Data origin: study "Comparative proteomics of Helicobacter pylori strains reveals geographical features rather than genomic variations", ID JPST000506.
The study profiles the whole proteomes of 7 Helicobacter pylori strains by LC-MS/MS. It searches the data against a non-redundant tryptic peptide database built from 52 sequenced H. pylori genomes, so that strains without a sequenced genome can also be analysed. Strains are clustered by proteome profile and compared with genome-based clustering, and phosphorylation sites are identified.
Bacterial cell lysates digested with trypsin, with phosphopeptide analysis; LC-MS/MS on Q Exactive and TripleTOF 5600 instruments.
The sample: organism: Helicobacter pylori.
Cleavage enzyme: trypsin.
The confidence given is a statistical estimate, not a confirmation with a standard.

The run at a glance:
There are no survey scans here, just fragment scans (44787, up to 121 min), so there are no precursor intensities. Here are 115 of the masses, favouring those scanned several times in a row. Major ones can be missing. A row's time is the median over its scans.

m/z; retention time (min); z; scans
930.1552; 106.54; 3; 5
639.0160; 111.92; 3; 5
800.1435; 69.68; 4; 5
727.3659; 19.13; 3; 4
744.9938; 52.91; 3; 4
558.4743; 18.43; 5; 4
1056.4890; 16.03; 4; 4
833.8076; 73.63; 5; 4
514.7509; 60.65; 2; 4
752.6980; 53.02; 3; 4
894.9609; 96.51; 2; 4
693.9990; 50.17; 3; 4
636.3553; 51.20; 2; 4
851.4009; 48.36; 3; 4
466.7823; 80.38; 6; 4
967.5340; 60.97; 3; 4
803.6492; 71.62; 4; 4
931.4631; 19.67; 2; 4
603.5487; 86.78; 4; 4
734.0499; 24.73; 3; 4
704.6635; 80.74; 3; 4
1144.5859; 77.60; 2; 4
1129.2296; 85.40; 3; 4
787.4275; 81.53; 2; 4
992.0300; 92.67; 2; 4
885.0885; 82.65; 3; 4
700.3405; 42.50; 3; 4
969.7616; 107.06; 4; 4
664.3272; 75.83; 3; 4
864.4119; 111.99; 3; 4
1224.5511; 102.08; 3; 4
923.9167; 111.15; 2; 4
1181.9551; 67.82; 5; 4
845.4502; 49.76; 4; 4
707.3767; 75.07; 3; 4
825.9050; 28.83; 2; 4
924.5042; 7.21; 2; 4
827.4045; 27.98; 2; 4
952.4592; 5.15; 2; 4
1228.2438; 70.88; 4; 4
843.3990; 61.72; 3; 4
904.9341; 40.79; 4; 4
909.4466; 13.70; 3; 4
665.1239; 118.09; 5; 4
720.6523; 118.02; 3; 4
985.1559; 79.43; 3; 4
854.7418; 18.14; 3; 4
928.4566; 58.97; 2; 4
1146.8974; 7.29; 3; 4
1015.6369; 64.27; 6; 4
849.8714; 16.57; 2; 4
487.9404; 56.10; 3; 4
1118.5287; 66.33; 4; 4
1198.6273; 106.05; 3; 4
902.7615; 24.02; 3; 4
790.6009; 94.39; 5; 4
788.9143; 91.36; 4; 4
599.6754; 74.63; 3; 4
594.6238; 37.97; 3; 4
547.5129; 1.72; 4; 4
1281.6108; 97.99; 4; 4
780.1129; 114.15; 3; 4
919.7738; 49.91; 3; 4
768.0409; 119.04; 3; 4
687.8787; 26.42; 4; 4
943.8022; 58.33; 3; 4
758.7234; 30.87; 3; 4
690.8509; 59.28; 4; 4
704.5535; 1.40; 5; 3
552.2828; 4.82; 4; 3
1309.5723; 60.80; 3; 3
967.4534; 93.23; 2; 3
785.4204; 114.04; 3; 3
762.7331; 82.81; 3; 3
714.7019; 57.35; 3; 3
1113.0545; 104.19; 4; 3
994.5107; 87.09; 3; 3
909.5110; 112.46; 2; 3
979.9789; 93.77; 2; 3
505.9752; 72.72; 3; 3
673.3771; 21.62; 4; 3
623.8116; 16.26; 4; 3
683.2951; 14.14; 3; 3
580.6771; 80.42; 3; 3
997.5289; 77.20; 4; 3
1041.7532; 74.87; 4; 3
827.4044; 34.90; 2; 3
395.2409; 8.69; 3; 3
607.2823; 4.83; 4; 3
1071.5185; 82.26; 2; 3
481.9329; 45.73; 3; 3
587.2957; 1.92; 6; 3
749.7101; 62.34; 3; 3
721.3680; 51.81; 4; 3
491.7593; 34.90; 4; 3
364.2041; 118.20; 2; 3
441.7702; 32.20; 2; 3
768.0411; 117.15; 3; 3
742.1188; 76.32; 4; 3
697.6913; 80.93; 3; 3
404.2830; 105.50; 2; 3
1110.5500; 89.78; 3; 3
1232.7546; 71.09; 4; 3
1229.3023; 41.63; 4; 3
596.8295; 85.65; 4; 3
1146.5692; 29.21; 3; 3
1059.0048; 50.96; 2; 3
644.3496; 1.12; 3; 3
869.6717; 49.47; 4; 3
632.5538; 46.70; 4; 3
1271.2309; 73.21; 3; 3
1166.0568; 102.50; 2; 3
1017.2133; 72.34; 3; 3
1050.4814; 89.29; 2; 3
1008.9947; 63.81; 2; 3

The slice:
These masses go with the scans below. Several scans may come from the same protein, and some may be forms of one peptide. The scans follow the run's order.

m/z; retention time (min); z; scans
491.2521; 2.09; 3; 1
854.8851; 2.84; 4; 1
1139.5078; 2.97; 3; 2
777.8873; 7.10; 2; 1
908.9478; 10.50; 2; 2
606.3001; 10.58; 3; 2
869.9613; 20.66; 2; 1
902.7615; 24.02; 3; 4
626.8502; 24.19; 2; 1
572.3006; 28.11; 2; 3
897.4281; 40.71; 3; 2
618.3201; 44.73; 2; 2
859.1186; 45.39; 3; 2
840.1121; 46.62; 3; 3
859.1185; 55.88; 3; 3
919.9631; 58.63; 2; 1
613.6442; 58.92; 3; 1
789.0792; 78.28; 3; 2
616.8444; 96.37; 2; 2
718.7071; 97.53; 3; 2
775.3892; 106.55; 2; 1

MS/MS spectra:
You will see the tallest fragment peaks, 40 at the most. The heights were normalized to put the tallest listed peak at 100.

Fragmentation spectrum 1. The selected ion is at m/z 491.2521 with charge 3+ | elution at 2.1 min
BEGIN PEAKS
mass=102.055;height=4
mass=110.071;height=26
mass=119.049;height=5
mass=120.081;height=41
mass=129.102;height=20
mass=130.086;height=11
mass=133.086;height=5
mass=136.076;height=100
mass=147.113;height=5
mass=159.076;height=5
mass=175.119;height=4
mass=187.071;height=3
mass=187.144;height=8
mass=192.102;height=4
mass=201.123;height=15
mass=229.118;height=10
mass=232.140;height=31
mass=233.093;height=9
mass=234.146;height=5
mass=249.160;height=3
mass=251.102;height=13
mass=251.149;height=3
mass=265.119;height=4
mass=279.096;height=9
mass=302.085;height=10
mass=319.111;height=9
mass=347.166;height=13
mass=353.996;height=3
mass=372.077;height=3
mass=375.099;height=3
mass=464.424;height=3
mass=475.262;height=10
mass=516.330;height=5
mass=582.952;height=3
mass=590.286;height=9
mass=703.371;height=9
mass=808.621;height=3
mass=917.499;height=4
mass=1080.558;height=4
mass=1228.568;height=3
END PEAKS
Assigned peaks:
m/z 175.119: y1 +R
m/z 232.140: y2 +G
m/z 347.166: y3 +N(deam)
m/z 475.262: y4 +K
m/z 590.286: y5 +D
m/z 703.371: y6 +L
m/z 917.499: y8 +TL
m/z 1080.558: y9 +Y
m/z 279.096: b2 +YD
m/z 251.102: a2
m/z 201.123: internal DI-CO
m/z 229.118: internal DI
m/z 265.119: internal YT
m/z 136.076: Y immonium
Likeliest peptide: YDIYTLLDKN(deam)GR, probability 99%
Protein: Heme transporter BhuA (bhuA_1, A0AAD1DAA1)

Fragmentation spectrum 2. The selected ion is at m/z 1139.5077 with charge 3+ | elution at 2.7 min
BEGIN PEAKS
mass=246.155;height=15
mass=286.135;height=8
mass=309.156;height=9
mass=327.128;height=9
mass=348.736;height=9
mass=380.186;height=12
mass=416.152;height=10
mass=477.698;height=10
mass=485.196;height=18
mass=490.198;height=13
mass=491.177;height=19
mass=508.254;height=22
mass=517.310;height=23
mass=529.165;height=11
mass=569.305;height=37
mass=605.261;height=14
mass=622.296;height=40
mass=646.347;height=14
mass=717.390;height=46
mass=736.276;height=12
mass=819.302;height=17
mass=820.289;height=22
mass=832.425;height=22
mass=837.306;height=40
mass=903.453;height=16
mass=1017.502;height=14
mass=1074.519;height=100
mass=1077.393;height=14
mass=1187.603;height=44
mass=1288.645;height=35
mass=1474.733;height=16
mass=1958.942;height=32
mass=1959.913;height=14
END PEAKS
Assigned peaks:
m/z 246.155: y2 +AR
m/z 517.310: y5 +GTL
m/z 646.347: y6 +E
m/z 717.390: y7 +A
m/z 832.425: y8 +D
m/z 903.453: y9 +A
m/z 1017.502: y10 +N
m/z 1074.519: y11 +G
m/z 1187.603: y12 +L
m/z 1288.645: y13 +T
m/z 1474.733: y14 +W
m/z 1958.942: y19
m/z 327.128: b3 +NPD
m/z 490.198: b4 +Y
m/z 736.276: b6 +DM
m/z 837.306: b7 +T
m/z 819.302: b7-H2O
m/z 820.289: b7-NH3
m/z 309.156: internal PPN
m/z 416.152: internal NDW
m/z 485.196: internal PSAND
m/z 491.177: internal PDYD
m/z 508.254: internal PPNAQ
m/z 622.296: internal PPNAQN
m/z 1959.913: y19 isotope
Likeliest peptide: NPDYDMTPPNAQNPSANDWTLGNADAEGTLAR, probability 99%
Protein: Heme transporter BhuA (bhuA_1, A0AAD1DAA1)

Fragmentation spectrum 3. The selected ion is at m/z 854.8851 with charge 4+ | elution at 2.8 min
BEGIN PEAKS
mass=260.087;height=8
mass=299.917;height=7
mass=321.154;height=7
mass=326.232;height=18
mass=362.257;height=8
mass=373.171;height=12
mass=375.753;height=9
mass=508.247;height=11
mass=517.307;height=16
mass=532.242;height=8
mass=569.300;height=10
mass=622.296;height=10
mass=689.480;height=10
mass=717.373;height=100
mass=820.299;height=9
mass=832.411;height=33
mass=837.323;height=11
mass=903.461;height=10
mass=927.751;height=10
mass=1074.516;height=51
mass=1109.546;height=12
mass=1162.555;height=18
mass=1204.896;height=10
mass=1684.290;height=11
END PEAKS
The same neutral mass as scan 2, at another charge and at about the same time. The peaks in common include that scan's b7, y5, y7, y8, y9 and y11.
Assigned peaks:
m/z 517.307: y5
m/z 717.373: y7 +AE
m/z 832.411: y8 +D
m/z 903.461: y9 +A
m/z 1074.516: y11 +GN
m/z 837.323: b7
m/z 820.299: b7-NH3
m/z 508.247: internal PPNAQ
m/z 622.296: internal PPNAQN
Likeliest peptide: NPDYDMTPPNAQNPSANDWTLGNADAEGTLAR, probability 60% / other, probability 40%
Protein: Heme transporter BhuA (bhuA_1, A0AAD1DAA1), if the peptide is right

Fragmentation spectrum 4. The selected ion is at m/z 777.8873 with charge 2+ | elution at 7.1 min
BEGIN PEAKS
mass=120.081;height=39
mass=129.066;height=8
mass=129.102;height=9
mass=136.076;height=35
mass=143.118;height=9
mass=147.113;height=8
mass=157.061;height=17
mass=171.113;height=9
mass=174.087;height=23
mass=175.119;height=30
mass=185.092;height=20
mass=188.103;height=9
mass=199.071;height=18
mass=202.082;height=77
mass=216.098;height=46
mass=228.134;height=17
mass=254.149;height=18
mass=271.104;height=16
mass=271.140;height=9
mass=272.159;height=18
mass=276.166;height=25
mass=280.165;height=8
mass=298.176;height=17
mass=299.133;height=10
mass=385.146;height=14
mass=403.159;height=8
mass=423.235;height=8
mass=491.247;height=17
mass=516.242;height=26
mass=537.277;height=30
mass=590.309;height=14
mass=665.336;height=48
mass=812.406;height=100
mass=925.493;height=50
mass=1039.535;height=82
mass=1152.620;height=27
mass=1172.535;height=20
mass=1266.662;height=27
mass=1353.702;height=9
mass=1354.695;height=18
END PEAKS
Assigned peaks:
m/z 175.119: y1 +R
m/z 276.166: y2 +T
m/z 423.235: y3 +F
m/z 537.277: y4 +N
m/z 665.336: y5 +Q
m/z 812.406: y6 +F
m/z 925.493: y7 +L
m/z 1039.535: y8 +N
m/z 1152.620: y9 +L
m/z 1266.662: y10 +N
m/z 1353.702: y11 +S
m/z 202.082: b2 +NS
m/z 403.159: b4 +SN
m/z 516.242: b5 +L
m/z 271.104: b3-H2O
m/z 385.146: b4-H2O
m/z 174.087: a2
m/z 228.134: internal NL
m/z 120.081: F immonium
Likeliest peptide: NSSNLNLFQNFTR, probability 99%
Protein: Outer membrane protein (HG562_05400, A0AAE7P4M6)

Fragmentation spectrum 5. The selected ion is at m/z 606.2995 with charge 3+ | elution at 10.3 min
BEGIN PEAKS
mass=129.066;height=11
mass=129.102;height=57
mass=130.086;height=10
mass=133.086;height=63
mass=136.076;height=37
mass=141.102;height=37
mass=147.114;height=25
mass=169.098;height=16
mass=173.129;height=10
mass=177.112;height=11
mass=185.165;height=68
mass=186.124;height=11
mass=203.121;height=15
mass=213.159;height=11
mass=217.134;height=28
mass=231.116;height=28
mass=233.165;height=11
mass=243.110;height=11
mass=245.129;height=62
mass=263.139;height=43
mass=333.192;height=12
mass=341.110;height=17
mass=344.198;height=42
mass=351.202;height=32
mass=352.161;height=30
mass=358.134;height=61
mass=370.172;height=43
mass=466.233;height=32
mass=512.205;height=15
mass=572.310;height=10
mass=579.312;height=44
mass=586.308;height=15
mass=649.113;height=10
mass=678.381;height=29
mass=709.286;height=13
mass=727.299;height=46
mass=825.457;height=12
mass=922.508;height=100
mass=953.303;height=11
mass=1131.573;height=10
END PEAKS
Assigned peaks:
m/z 147.114: y1 +K
m/z 351.202: y3 +FG
m/z 466.233: y4 +D
m/z 579.312: y5 +I
m/z 678.381: y6 +V
m/z 825.457: y7 +F
m/z 922.508: y8 +P
m/z 129.066: b1 +(cam)-A
m/z 243.110: b2 +N
m/z 358.134: b3 +D
m/z 512.205: b5 +PG
m/z 727.299: b7 +SQ
m/z 129.102: y1-H2O
m/z 130.086: y1-NH3
m/z 186.124: y2-H2O
m/z 333.192: y3-H2O
m/z 341.110: b3-NH3
m/z 709.286: b7-H2O
m/z 344.198: internal PFV
m/z 370.172: internal PGSQ
m/z 572.310: internal PFVID
Likeliest peptide: (cam)-ANDPGSQPAPFVIDFGK, probability 85% / other, probability 15%
Protein: Heme transporter BhuA (bhuA_1, A0AAD1DAA1)

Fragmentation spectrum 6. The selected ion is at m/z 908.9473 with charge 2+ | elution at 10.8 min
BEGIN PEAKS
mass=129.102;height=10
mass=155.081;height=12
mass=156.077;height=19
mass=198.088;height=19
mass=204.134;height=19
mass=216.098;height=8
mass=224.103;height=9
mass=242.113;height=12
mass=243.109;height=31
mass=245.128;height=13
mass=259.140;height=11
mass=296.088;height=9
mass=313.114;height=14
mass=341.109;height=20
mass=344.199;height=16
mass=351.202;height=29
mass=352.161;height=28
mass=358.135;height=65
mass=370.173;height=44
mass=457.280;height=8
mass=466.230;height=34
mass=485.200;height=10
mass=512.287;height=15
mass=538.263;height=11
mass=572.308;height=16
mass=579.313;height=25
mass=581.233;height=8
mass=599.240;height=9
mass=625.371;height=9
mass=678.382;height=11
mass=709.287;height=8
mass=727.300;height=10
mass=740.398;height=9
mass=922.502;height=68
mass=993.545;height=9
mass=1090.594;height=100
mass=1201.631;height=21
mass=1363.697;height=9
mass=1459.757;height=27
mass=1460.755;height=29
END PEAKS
The same neutral mass as scan 5, in a different charge state and at about the same time. The peaks in common include scan 5's b2, b3, b7, y3, y4, y5, y6 and y8.
Assigned peaks:
m/z 204.134: y2 +GK
m/z 351.202: y3 +F
m/z 466.230: y4 +D
m/z 579.313: y5 +I
m/z 678.382: y6 +V
m/z 922.502: y8 +PF
m/z 993.545: y9 +A
m/z 1090.594: y10 +P
m/z 1459.757: y14
m/z 243.109: b2 +(cam)-AN
m/z 358.135: b3 +D
m/z 599.240: b6 +PGS
m/z 727.300: b7 +Q
m/z 129.102: y1-H2O
m/z 1201.631: y11-NH3
m/z 341.109: b3-NH3
m/z 581.233: b6-H2O
m/z 709.287: b7-H2O
m/z 155.081: internal PG
m/z 198.088: internal SQ-H2O
m/z 216.098: internal SQ
m/z 224.103: internal PGS-H2O
m/z 242.113: internal PGS
m/z 245.128: internal PF
m/z 344.199: internal PFV
m/z 370.173: internal PGSQ
m/z 457.280: internal PFVI
m/z 512.287: internal PAPFV
m/z 538.263: internal PGSQPA
m/z 572.308: internal PFVID
m/z 625.371: internal PAPFVI
m/z 1460.755: y14 isotope
Likeliest peptide: (cam)-ANDPGSQPAPFVIDFGK, probability 70% / other, probability 30%
Protein: Heme transporter BhuA (bhuA_1, A0AAD1DAA1), if the peptide is right

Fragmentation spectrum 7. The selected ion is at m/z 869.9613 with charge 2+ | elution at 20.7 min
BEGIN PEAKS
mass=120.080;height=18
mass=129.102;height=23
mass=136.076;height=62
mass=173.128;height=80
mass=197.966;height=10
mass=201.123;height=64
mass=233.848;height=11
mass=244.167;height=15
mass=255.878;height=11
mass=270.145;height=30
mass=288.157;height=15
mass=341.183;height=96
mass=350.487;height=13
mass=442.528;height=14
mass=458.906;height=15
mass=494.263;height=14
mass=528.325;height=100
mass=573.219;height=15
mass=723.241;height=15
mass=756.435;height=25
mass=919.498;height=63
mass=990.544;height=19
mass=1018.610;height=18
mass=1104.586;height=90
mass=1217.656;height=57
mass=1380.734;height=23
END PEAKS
Assigned peaks:
m/z 244.167: y2 +PK
m/z 528.325: y4 +QR
m/z 756.435: y6 +LD
m/z 919.498: y7 +Y
m/z 990.544: y8 +A
m/z 1104.586: y9 +N
m/z 1217.656: y10 +L
m/z 1380.734: y11 +Y
m/z 201.123: b2 +SL
m/z 288.157: b3 +S
m/z 129.102: y1-H2O
m/z 270.145: b3-H2O
m/z 341.183: b4-H2O
m/z 173.128: a2
m/z 136.076: Y immonium
Likeliest peptide: SLSAYLNAYLDQRPK, probability 99%
Protein: Uncharacterized protein (F7218_07385, A0A7K1P208)

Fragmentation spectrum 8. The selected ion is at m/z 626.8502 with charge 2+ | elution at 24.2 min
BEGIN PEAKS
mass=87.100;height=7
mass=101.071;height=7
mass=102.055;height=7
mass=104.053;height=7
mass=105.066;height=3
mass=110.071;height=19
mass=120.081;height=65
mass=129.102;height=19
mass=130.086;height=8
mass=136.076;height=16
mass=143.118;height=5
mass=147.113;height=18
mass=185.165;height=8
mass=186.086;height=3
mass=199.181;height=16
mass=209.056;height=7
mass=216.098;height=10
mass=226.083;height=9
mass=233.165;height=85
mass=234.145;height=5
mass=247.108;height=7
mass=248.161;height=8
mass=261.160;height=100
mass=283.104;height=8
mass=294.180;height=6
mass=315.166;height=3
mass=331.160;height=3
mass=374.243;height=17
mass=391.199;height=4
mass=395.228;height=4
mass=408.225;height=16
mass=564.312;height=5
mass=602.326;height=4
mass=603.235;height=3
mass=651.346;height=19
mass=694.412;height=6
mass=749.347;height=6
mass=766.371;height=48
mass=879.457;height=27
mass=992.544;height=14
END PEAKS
Assigned peaks:
m/z 147.113: y1 +K
m/z 294.180: y2 +F
m/z 408.225: y3 +N
m/z 564.312: y5 +GV
m/z 651.346: y6 +S
m/z 766.371: y7 +N(deam)
m/z 879.457: y8 +I
m/z 992.544: y9 +L
m/z 261.160: b2 +IF
m/z 374.243: b3 +L
m/z 129.102: y1-H2O
m/z 130.086: y1-NH3
m/z 391.199: y3-NH3
m/z 749.347: y7-NH3
m/z 233.165: a2
m/z 120.081: F immonium
Likeliest peptide: IFLIN(deam)SGVNFK, probability 99%
Protein: Heme transporter BhuA (bhuA_1, A0AAD1DAA1)

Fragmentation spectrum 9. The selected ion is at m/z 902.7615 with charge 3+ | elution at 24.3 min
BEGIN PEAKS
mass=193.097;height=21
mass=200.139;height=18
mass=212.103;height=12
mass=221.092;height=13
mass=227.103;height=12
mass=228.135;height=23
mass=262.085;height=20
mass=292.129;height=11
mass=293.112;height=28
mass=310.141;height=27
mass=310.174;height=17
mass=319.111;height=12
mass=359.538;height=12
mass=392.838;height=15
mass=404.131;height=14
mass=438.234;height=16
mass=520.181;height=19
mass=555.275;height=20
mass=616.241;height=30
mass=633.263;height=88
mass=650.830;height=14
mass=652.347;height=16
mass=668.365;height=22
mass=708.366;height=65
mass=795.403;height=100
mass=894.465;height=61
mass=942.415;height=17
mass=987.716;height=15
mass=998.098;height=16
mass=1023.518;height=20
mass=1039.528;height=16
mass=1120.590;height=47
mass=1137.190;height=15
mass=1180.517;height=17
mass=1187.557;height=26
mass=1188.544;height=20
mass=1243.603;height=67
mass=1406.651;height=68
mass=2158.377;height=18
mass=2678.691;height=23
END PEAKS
Assigned peaks:
m/z 310.174: y2 +YK
m/z 438.234: y3 +Q
m/z 708.366: y6 +GNV
m/z 795.403: y7 +S
m/z 894.465: y8 +V
m/z 1023.518: y9 +E
m/z 1243.603: y11 +GY
m/z 1406.651: y12 +Y
m/z 262.085: b2 +NM(ox)
m/z 520.181: b5 +SGN
m/z 633.263: b6 +L
m/z 616.241: b6-NH3
m/z 193.097: internal YG-CO
m/z 200.139: internal NL-CO
m/z 221.092: internal YG
m/z 227.103: internal PE
m/z 228.135: internal NL
m/z 292.129: internal QY
m/z 293.112: internal YE
m/z 555.275: internal PETIN
m/z 668.365: internal PETINI
Likeliest peptide: NM(ox)SGNLPETINIYGYEVSGNVQYK, probability 99%
Protein: Heme transporter BhuA (bhuA_1, A0AAD1DAA1)

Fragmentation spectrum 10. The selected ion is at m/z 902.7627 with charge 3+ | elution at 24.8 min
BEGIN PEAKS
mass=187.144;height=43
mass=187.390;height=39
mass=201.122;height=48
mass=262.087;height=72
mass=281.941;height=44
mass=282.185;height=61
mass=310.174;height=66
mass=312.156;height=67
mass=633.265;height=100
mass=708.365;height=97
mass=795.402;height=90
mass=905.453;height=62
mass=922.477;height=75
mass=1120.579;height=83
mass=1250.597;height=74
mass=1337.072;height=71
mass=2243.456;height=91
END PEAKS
The same precursor as scan 9. Recurring here: scan 9's b2, b6, y2, y6 and y7.
Assigned peaks:
m/z 310.174: y2 +YK
m/z 708.365: y6
m/z 795.402: y7 +S
m/z 262.087: b2 +NM(ox)
m/z 633.265: b6
Likeliest peptide: NM(ox)SGNLPETINIYGYEVSGNVQYK, probability 60% / other, probability 40%
Protein: Heme transporter BhuA (bhuA_1, A0AAD1DAA1), if the peptide is right

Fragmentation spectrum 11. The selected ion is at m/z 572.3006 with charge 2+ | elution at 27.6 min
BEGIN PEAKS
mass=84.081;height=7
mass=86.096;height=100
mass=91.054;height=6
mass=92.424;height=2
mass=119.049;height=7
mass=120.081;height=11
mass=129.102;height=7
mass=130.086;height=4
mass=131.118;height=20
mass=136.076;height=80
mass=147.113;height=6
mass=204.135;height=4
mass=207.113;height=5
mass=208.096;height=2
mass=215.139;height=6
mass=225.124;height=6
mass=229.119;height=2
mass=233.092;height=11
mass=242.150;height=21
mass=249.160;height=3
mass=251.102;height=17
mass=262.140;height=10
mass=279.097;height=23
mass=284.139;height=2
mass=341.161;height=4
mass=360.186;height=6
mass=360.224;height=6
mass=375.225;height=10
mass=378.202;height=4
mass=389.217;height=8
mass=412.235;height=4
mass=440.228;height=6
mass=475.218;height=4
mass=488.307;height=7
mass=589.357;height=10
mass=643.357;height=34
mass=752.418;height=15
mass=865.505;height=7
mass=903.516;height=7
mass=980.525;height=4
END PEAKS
Against scan 1, the neutral mass is about 328.15 Da lighter. The peaks in common include that scan's b2. Shifted by that mass: that scan's y4 to 147.113 (y1 here), y5 to 262.140 (y2 here), y6 to 375.225 (y3 here), y8 to 589.357 (y5 here), y9 to 752.418 (y6 here).
Assigned peaks:
m/z 147.113: y1 +K
m/z 262.140: y2 +D
m/z 375.225: y3 +L
m/z 488.307: y4 +L
m/z 589.357: y5 +T
m/z 752.418: y6 +Y
m/z 865.505: y7 +I
m/z 980.525: y8 +D
m/z 279.097: b2 +YD
m/z 129.102: y1-H2O
m/z 130.086: y1-NH3
m/z 251.102: a2
m/z 215.139: internal TL
m/z 229.119: internal DI
m/z 360.186: internal IYT-H2O
m/z 378.202: internal IYT
m/z 84.081: K-NH3 immonium
m/z 86.096: L/I immonium
m/z 136.076: Y immonium
Likeliest peptide: YDIYTLLDK, probability 99%
Protein: Heme transporter BhuA (bhuA_1, A0AAD1DAA1)

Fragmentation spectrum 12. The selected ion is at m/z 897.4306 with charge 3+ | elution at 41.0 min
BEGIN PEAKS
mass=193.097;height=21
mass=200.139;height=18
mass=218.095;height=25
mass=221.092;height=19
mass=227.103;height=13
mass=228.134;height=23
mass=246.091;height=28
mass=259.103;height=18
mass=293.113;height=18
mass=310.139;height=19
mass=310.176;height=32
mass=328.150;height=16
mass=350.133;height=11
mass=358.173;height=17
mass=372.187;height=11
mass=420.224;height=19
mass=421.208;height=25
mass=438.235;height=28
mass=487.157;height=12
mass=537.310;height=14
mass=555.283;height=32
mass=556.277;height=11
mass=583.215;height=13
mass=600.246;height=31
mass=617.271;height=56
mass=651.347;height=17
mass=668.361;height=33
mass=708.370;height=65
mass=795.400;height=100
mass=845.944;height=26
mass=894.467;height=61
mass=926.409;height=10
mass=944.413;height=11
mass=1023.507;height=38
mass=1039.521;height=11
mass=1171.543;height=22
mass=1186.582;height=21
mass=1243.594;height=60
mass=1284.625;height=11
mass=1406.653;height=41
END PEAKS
Against scan 9, the neutral mass is about 15.99 Da lighter. Recurring here: that scan's y2, y3, y6, y7, y8, y9, y11 and y12. Moved by the same mass: that scan's b2 to 246.091, b6 to 617.271.
Assigned peaks:
m/z 310.176: y2 +YK
m/z 438.235: y3 +Q
m/z 651.347: y5 +NV
m/z 708.370: y6 +G
m/z 795.400: y7 +S
m/z 894.467: y8 +V
m/z 1023.507: y9 +E
m/z 1186.582: y10 +Y
m/z 1243.594: y11 +G
m/z 1406.653: y12 +Y
m/z 246.091: b2 +NM
m/z 617.271: b6
m/z 944.413: b9 +PET
m/z 1171.543: b11 +IN
m/z 1284.625: b12 +I
m/z 420.224: y3-H2O
m/z 421.208: y3-NH3
m/z 487.157: b5-NH3
m/z 600.246: b6-NH3
m/z 926.409: b9-H2O
m/z 218.095: a2
m/z 193.097: internal YG-CO
m/z 200.139: internal NL-CO
m/z 221.092: internal YG
m/z 227.103: internal PE
m/z 228.134: internal NL
m/z 259.103: internal SGN
m/z 293.113: internal YE
m/z 310.139: internal PET-H2O
m/z 328.150: internal PET
m/z 350.133: internal GYE
m/z 358.173: internal VSGN
m/z 372.187: internal SGNL
m/z 555.283: internal PETIN
m/z 668.361: internal PETINI
m/z 556.277: internal PETIN isotope
Likeliest peptide: NMSGNLPETINIYGYEVSGNVQYK, probability 99%
Protein: Heme transporter BhuA (bhuA_1, A0AAD1DAA1)

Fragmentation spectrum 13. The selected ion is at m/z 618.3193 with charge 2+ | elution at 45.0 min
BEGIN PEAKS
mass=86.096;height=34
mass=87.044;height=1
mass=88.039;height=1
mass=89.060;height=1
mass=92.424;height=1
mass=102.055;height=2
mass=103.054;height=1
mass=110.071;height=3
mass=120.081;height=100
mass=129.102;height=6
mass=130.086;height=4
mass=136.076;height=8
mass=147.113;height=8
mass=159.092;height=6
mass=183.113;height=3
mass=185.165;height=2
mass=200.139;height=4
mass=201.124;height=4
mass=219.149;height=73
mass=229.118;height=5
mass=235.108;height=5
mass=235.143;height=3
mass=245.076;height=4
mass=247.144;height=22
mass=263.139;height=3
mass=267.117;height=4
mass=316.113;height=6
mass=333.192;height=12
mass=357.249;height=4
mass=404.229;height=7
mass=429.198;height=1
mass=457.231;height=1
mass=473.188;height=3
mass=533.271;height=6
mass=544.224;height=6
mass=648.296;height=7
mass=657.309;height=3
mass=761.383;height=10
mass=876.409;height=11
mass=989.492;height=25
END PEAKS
Assigned peaks:
m/z 147.113: y1 +K
m/z 333.192: y2 +W
m/z 404.229: y3 +A
m/z 533.271: y4 +E
m/z 648.296: y5 +D
m/z 761.383: y6 +I
m/z 876.409: y7 +D
m/z 989.492: y8 +L
m/z 247.144: b2 +FV
m/z 129.102: y1-H2O
m/z 130.086: y1-NH3
m/z 219.149: a2
m/z 201.124: internal LD-CO
m/z 229.118: internal LD
m/z 245.076: internal DE
m/z 316.113: internal DEA
m/z 429.198: internal IDEA
m/z 457.231: internal LDID
m/z 473.188: internal DIDE
m/z 86.096: L/I immonium
m/z 88.039: D immonium
m/z 102.055: E immonium
m/z 120.081: F immonium
m/z 159.092: W immonium
Likeliest peptide: FVLDIDEAWK, probability 99%
Protein: Type IV secretion system protein CagE (cagE, Q48252)

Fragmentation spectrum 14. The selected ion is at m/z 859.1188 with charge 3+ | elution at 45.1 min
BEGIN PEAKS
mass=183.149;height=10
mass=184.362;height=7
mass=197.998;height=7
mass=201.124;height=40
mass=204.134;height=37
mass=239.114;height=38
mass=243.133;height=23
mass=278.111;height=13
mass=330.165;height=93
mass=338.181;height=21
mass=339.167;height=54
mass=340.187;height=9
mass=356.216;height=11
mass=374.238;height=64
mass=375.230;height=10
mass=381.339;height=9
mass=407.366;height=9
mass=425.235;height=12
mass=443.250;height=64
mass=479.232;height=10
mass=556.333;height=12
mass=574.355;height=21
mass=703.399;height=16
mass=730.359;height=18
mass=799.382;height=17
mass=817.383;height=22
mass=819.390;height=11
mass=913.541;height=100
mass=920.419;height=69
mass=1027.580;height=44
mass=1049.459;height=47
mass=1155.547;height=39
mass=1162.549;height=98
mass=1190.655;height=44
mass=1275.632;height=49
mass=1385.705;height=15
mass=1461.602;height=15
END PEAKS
Assigned peaks: -
Likeliest peptide: unidentified

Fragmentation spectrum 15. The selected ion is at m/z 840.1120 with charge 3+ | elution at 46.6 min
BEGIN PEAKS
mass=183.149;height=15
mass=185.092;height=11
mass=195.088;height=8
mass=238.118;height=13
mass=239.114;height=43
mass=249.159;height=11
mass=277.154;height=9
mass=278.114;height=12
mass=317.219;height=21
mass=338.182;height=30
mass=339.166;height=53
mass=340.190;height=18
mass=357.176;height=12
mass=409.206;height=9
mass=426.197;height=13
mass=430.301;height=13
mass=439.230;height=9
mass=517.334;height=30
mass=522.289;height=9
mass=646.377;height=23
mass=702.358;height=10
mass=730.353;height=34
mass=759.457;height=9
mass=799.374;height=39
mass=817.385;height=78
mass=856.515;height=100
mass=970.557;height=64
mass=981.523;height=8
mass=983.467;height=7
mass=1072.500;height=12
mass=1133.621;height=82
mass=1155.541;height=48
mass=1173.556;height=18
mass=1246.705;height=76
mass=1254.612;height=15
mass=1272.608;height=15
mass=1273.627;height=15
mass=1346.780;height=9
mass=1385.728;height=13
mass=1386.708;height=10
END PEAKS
Assigned peaks:
m/z 317.219: y3 +GLK
m/z 430.301: y4 +I
m/z 517.334: y5 +S
m/z 646.377: y6 +E
m/z 759.457: y7 +I
m/z 856.515: y8 +P
m/z 970.557: y9 +N
m/z 1133.621: y10 +Y
m/z 1246.705: y11 +L
m/z 239.114: b2 +TH
m/z 338.182: b3 +V
m/z 439.230: b4 +T
m/z 730.353: b7 +SGF
m/z 817.385: b8 +S
m/z 1072.500: b11 +PSA
m/z 1173.556: b12 +T
m/z 799.374: b8-H2O
m/z 983.467: b10-H2O
m/z 1155.541: b12-H2O
m/z 1254.612: b13-H2O
m/z 702.358: a7
m/z 185.092: internal SP
m/z 249.159: internal LY-CO
m/z 277.154: internal LY
m/z 278.114: internal YN
m/z 340.190: internal PIE
m/z 357.176: internal PSAT
Likeliest peptide: THVTSGFSPSATVLYNPIESIGLK, probability 99%
Protein: Heme transporter BhuA (bhuA_1, A0AAD1DAA1)

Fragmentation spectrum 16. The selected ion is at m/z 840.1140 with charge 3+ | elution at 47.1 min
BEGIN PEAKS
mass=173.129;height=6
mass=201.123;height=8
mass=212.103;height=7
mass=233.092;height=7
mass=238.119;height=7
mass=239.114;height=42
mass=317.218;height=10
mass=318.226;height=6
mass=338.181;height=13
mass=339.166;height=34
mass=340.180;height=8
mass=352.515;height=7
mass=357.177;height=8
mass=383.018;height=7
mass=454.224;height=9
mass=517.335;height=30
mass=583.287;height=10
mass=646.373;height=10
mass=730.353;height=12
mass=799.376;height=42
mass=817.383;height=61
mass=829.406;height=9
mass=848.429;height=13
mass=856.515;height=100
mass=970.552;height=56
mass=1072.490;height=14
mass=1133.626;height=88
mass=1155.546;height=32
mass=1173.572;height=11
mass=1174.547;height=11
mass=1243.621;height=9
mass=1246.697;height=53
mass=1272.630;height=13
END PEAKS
Same precursor as scan 15. Recurring here: that scan's b12, y3, y5, y6, y8, y9, y10 and y11.
Assigned peaks:
m/z 317.218: y3 +GLK
m/z 517.335: y5 +SI
m/z 646.373: y6 +E
m/z 856.515: y8 +PI
m/z 970.552: y9 +N
m/z 1133.626: y10 +Y
m/z 1246.697: y11 +L
m/z 239.114: b2 +TH
m/z 338.181: b3 +V
m/z 583.287: b6 +TSG
m/z 730.353: b7 +F
m/z 817.383: b8 +S
m/z 1072.490: b11 +PSA
m/z 1173.572: b12 +T
m/z 1272.630: b13 +V
m/z 799.376: b8-H2O
m/z 1155.546: b12-H2O
m/z 173.129: internal VT-CO
m/z 201.123: internal VT
m/z 212.103: internal NP
m/z 357.177: internal PSAT
m/z 454.224: internal NPIE
Likeliest peptide: THVTSGFSPSATVLYNPIESIGLK, probability 99%
Protein: Heme transporter BhuA (bhuA_1, A0AAD1DAA1)

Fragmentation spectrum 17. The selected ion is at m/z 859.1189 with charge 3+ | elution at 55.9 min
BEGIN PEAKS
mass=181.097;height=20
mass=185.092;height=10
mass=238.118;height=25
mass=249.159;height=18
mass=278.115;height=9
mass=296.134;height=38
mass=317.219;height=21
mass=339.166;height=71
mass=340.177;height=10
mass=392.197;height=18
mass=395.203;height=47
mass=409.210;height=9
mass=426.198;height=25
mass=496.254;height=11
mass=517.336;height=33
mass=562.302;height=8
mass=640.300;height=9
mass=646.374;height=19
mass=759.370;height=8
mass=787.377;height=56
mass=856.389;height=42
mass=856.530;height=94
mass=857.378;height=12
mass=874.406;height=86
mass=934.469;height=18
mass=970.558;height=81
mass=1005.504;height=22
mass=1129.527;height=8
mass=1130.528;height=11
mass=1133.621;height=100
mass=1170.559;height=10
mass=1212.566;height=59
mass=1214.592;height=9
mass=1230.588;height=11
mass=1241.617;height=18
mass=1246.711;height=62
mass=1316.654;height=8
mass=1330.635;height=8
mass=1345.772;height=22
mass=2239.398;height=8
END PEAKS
Against scan 16, the neutral mass is about 57.01 Da heavier. Shared peaks include that scan's y3, y5, y6, y8, y9, y10 and y11. Shifted by that mass: that scan's b2 to 296.134, b3 to 395.203, b6 to 640.300, b7 to 787.377, b8 to 874.406.
Assigned peaks:
m/z 317.219: y3 +GLK
m/z 517.336: y5 +SI
m/z 646.374: y6 +E
m/z 856.530: y8 +PI
m/z 970.558: y9 +N
m/z 1133.621: y10 +Y
m/z 1246.711: y11 +L
m/z 1345.772: y12 +V
m/z 296.134: b2 +(cam)-TH
m/z 395.203: b3 +V
m/z 496.254: b4 +T
m/z 640.300: b6 +SG
m/z 787.377: b7 +F
m/z 874.406: b8 +S
m/z 1129.527: b11 +PSA
m/z 1230.588: b12 +T
m/z 856.389: b8-H2O
m/z 1212.566: b12-H2O
m/z 759.370: a7
m/z 185.092: internal SP
m/z 278.115: internal YN
m/z 857.378: b8-H2O isotope
Likeliest peptide: (cam)-THVTSGFSPSATVLYNPIESIGLK, probability 50% / TH(cam)VTSGFSPSATVLYNPIESIGLK, probability 20% / other, probability 30%
Protein: Heme transporter BhuA (bhuA_1, A0AAD1DAA1), if the peptide is right

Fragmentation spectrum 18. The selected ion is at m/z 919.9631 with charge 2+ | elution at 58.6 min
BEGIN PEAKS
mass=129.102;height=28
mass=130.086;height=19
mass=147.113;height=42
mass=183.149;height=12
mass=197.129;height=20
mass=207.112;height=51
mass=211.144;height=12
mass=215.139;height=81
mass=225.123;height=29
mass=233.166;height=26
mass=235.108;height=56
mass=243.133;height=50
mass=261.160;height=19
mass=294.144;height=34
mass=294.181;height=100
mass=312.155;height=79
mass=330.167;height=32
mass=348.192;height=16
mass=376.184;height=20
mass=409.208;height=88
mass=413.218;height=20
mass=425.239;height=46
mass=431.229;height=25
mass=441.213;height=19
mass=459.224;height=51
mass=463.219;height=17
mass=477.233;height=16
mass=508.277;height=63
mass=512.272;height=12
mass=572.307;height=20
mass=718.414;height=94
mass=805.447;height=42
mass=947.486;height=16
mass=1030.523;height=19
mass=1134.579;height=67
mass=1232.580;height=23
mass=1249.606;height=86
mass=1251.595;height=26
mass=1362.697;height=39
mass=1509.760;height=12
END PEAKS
Assigned peaks:
m/z 147.113: y1 +K
m/z 294.181: y2 +F
m/z 409.208: y3 +D
m/z 508.277: y4 +V
m/z 718.414: y6 +PI
m/z 805.447: y7 +S
m/z 1134.579: y10 +SQN
m/z 1249.606: y11 +D
m/z 1362.697: y12 +L
m/z 1509.760: y13 +F
m/z 243.133: b2 +EL
m/z 330.167: b3 +S
m/z 477.233: b4 +F
m/z 129.102: y1-H2O
m/z 130.086: y1-NH3
m/z 1030.523: y9-NH3
m/z 1232.580: y11-NH3
m/z 225.123: b2-H2O
m/z 312.155: b3-H2O
m/z 459.224: b4-H2O
m/z 572.307: b5-H2O
m/z 215.139: a2
m/z 183.149: internal PI-CO
m/z 207.112: internal SF-CO
m/z 211.144: internal PI
m/z 233.166: internal FL-CO
m/z 235.108: internal SF
m/z 261.160: internal FL
m/z 348.192: internal LSF
m/z 376.184: internal FLD
m/z 425.239: internal PIVD
m/z 463.219: internal SFLD
Likeliest peptide: ELSFLDSQNSPIVDFK, probability 65% / EISFLDSQNSPIVDFK, probability 30%
Protein: Uncharacterized protein (F7218_07385, A0A7K1P208)

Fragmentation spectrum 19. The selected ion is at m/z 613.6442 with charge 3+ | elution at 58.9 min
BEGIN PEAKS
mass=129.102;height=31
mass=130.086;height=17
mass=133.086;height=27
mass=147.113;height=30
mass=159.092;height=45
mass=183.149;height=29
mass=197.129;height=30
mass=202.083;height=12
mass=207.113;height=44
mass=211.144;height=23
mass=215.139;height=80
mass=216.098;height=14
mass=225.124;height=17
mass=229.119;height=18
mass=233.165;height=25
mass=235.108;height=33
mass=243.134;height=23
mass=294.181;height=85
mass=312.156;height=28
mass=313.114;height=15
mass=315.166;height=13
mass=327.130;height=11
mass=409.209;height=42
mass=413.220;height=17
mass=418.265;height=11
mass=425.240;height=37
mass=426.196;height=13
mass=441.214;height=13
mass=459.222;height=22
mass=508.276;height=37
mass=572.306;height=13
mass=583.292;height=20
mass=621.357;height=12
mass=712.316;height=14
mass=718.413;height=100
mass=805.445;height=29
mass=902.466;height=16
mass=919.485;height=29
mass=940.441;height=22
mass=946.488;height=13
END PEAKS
Assigned peaks:
m/z 147.113: y1 +K
m/z 294.181: y2 +F
m/z 409.209: y3 +D
m/z 508.276: y4 +V
m/z 621.357: y5 +I
m/z 718.413: y6 +P
m/z 805.445: y7 +S
m/z 919.485: y8 +N
m/z 243.134: b2 +EL
m/z 129.102: y1-H2O
m/z 130.086: y1-NH3
m/z 902.466: y8-NH3
m/z 225.124: b2-H2O
m/z 312.156: b3-H2O
m/z 459.222: b4-H2O
m/z 572.306: b5-H2O
m/z 215.139: a2
m/z 183.149: internal PI-CO
m/z 202.083: internal NS
m/z 207.113: internal SF-CO
m/z 211.144: internal PI
m/z 216.098: internal SQ
m/z 229.119: internal LD
m/z 235.108: internal SF
m/z 425.240: internal PIVD
Likeliest peptide: ELSFLDSQNSPIVDFK, probability 65% / EISFLDSQNSPIVDFK, probability 30%
Protein: Uncharacterized protein (F7218_07385, A0A7K1P208)

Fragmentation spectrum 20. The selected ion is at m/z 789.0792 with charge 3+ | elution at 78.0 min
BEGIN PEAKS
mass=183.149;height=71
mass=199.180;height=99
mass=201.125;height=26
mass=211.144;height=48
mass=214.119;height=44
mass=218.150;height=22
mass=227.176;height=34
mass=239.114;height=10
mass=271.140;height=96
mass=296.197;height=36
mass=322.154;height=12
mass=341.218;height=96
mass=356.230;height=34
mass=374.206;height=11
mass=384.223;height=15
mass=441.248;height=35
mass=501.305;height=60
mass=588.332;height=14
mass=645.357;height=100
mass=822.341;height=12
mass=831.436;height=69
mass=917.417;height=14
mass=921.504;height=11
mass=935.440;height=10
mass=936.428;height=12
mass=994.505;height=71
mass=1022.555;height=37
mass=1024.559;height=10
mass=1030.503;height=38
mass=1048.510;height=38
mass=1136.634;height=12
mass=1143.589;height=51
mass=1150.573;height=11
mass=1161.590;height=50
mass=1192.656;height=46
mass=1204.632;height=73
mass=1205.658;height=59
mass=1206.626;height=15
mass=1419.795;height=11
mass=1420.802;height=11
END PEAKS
Assigned peaks:
m/z 218.150: y2 +AK
m/z 501.305: y5 +PSV
m/z 588.332: y6 +S
m/z 645.357: y7 +G
m/z 831.436: y8 +W
m/z 994.505: y9 +Y
m/z 1204.632: y11 +PI
m/z 227.176: b2 +IL
m/z 1048.510: b9
m/z 1161.590: b10 +I
m/z 201.125: y2-NH3
m/z 1030.503: b9-H2O
m/z 1143.589: b10-H2O
m/z 199.180: a2
m/z 183.149: internal IP-CO
m/z 211.144: internal IP
m/z 239.114: internal HT
m/z 374.206: internal PIY
Likeliest peptide: ILDAYFSHTIPIYWGSPSVAK, probability 75% / IIDAYFSHTIPIYWGSPSVAK, probability 15%
Protein: Alpha-(1,3)-fucosyltransferase (fucTa, Q9L8S4)

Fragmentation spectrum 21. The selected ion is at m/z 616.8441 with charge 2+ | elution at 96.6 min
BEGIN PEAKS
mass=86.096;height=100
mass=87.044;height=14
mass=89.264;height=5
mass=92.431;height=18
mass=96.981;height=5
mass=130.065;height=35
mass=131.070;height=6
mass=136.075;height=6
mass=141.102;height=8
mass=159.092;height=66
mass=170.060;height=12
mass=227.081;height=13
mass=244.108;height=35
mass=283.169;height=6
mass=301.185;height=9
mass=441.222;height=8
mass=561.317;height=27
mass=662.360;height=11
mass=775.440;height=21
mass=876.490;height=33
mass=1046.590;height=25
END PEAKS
Assigned peaks:
m/z 561.317: y4
m/z 662.360: y5 +T
m/z 775.440: y6 +L
m/z 876.490: y7 +T
m/z 1046.590: y9 +GL
m/z 244.108: b2 +WG
m/z 86.096: L/I immonium
m/z 159.092: W immonium
Likeliest peptide: WGLTLTWLSR, probability 99%
Protein: Heme transporter BhuA (bhuA_1, A0AAD1DAA1)

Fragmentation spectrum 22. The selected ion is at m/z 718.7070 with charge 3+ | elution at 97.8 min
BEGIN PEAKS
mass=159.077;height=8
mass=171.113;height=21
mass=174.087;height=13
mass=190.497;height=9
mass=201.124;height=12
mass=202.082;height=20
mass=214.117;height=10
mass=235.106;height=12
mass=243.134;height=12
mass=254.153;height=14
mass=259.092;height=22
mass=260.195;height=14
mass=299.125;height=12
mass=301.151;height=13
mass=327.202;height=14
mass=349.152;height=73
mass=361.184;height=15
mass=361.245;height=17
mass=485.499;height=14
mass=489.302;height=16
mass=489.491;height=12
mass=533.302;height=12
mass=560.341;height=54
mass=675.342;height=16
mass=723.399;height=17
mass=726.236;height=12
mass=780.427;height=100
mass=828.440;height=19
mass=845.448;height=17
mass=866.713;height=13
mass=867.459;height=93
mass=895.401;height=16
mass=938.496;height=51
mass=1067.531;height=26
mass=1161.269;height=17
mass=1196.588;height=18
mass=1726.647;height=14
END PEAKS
Assigned peaks:
m/z 260.195: y2 +LK
m/z 361.245: y3 +T
m/z 489.302: y4 +Q
m/z 560.341: y5 +A
m/z 723.399: y6 +Y
m/z 780.427: y7 +G
m/z 867.459: y8 +S
m/z 938.496: y9 +A
m/z 1067.531: y10 +E
m/z 1196.588: y11 +E
m/z 202.082: b2 +NS
m/z 349.152: b3 +F
m/z 675.342: b6 +VNL
m/z 845.448: b8 +LG
m/z 828.440: b8-NH3
m/z 174.087: a2
m/z 159.077: internal AS
m/z 171.113: internal LG
m/z 214.117: internal VN
m/z 235.106: internal SF
m/z 243.134: internal LE
m/z 259.092: internal EE
m/z 301.151: internal AQT
m/z 327.202: internal VNL
m/z 361.184: internal FVN
Likeliest peptide: NSFVNLLGLEEASGYAQTLK, probability 99%
Protein: Polyprenyl synthetase family protein (HGK51_04505, A0ABD7CD91)

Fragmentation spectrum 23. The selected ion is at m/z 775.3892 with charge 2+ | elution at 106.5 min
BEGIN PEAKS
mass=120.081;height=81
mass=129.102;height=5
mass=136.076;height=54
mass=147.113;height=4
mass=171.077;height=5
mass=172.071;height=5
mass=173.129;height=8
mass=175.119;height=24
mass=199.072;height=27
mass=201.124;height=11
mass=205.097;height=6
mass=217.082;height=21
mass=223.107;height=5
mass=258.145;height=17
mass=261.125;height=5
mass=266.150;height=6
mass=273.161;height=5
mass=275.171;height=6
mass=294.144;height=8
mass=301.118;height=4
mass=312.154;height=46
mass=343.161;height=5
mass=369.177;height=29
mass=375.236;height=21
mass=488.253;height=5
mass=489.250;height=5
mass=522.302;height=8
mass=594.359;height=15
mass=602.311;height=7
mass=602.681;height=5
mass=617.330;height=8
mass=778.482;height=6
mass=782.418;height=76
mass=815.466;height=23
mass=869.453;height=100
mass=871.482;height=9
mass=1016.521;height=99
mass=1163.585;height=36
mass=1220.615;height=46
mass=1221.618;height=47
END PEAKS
Assigned peaks:
m/z 175.119: y1 +R
m/z 375.236: y3 +SL
m/z 522.302: y4 +F
m/z 782.418: y6 +PY
m/z 869.453: y7 +S
m/z 1016.521: y8 +F
m/z 1163.585: y9 +F
m/z 1220.615: y10 +G
m/z 217.082: b2 +ES
m/z 199.072: b2-H2O
m/z 312.154: b3-H2O
m/z 369.177: b4-H2O
m/z 173.129: internal SL-CO
m/z 201.124: internal SL
m/z 205.097: internal GF
m/z 258.145: internal SLG
m/z 261.125: internal PY
m/z 120.081: F immonium
m/z 136.076: Y immonium
m/z 1221.618: y10 isotope
Likeliest peptide: ESLGFFSPYFSLR, probability 99%
Protein: Uncharacterized protein (F7218_07385, A0A7K1P208)
Further peaks fit a co-eluting peptide: APLAQIAINAGYDGGVVVNEVQK, 3+, precursor 776.09. Ions: y1 147.113, y2 275.171, b6 594.359, y5 617.330, b8 778.482, y7 815.466

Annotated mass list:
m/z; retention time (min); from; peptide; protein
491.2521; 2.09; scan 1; YDIYTLLDKN(deam)GR; Heme transporter BhuA (A0AAD1DAA1)
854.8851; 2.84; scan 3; NPDYDMTPPNAQNPSANDWTLGNADAEGTLAR (uncertain); Heme transporter BhuA (A0AAD1DAA1), if the peptide is right
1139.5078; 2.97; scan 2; NPDYDMTPPNAQNPSANDWTLGNADAEGTLAR; Heme transporter BhuA (A0AAD1DAA1)
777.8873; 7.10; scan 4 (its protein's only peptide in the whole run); NSSNLNLFQNFTR; Outer membrane protein (A0AAE7P4M6) (rests on one peptide)
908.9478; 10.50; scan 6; (cam)-ANDPGSQPAPFVIDFGK (uncertain); Heme transporter BhuA (A0AAD1DAA1), if the peptide is right
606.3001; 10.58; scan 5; (cam)-ANDPGSQPAPFVIDFGK; Heme transporter BhuA (A0AAD1DAA1)
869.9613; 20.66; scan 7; SLSAYLNAYLDQRPK; Uncharacterized protein (A0A7K1P208)
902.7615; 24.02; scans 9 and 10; NM(ox)SGNLPETINIYGYEVSGNVQYK; Heme transporter BhuA (A0AAD1DAA1)
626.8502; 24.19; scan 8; IFLIN(deam)SGVNFK; Heme transporter BhuA (A0AAD1DAA1)
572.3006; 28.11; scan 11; YDIYTLLDK; Heme transporter BhuA (A0AAD1DAA1)
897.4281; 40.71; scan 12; NMSGNLPETINIYGYEVSGNVQYK; Heme transporter BhuA (A0AAD1DAA1)
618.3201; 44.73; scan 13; FVLDIDEAWK; cagE
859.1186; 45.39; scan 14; unassigned; -
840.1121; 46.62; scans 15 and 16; THVTSGFSPSATVLYNPIESIGLK; Heme transporter BhuA (A0AAD1DAA1)
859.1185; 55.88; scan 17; (cam)-THVTSGFSPSATVLYNPIESIGLK (uncertain); Heme transporter BhuA (A0AAD1DAA1), if the peptide is right
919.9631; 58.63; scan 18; ELSFLDSQNSPIVDFK (I or L uncertain); Uncharacterized protein (A0A7K1P208)
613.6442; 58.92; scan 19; ELSFLDSQNSPIVDFK (I or L uncertain); Uncharacterized protein (A0A7K1P208)
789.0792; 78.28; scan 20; ILDAYFSHTIPIYWGSPSVAK (I or L uncertain); fucTa
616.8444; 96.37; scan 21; WGLTLTWLSR; Heme transporter BhuA (A0AAD1DAA1)
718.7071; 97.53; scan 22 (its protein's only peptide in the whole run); NSFVNLLGLEEASGYAQTLK; Polyprenyl synthetase family protein (A0ABD7CD91) (rests on one peptide)
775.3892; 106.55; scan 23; ESLGFFSPYFSLR; Uncharacterized protein (A0A7K1P208)

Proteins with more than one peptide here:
- Scans 1, 2, 5, 8, 9, 11, 12, 15, 16 and 21: 8 peptides of Heme transporter BhuA (bhuA_1, A0AAD1DAA1). These scans cover residues 276-292, 414-445, 447-457, 567-602, 684-707 and 752-761 of its 863 residues. Scans 3, 6, 10 and 17 may belong here too.
- Scans 7, 18, 19 and 23: 3 peptides of Uncharacterized protein (F7218_07385, A0A7K1P208). These scans cover residues 34-48, 73-88 and 241-253 of its 342 residues.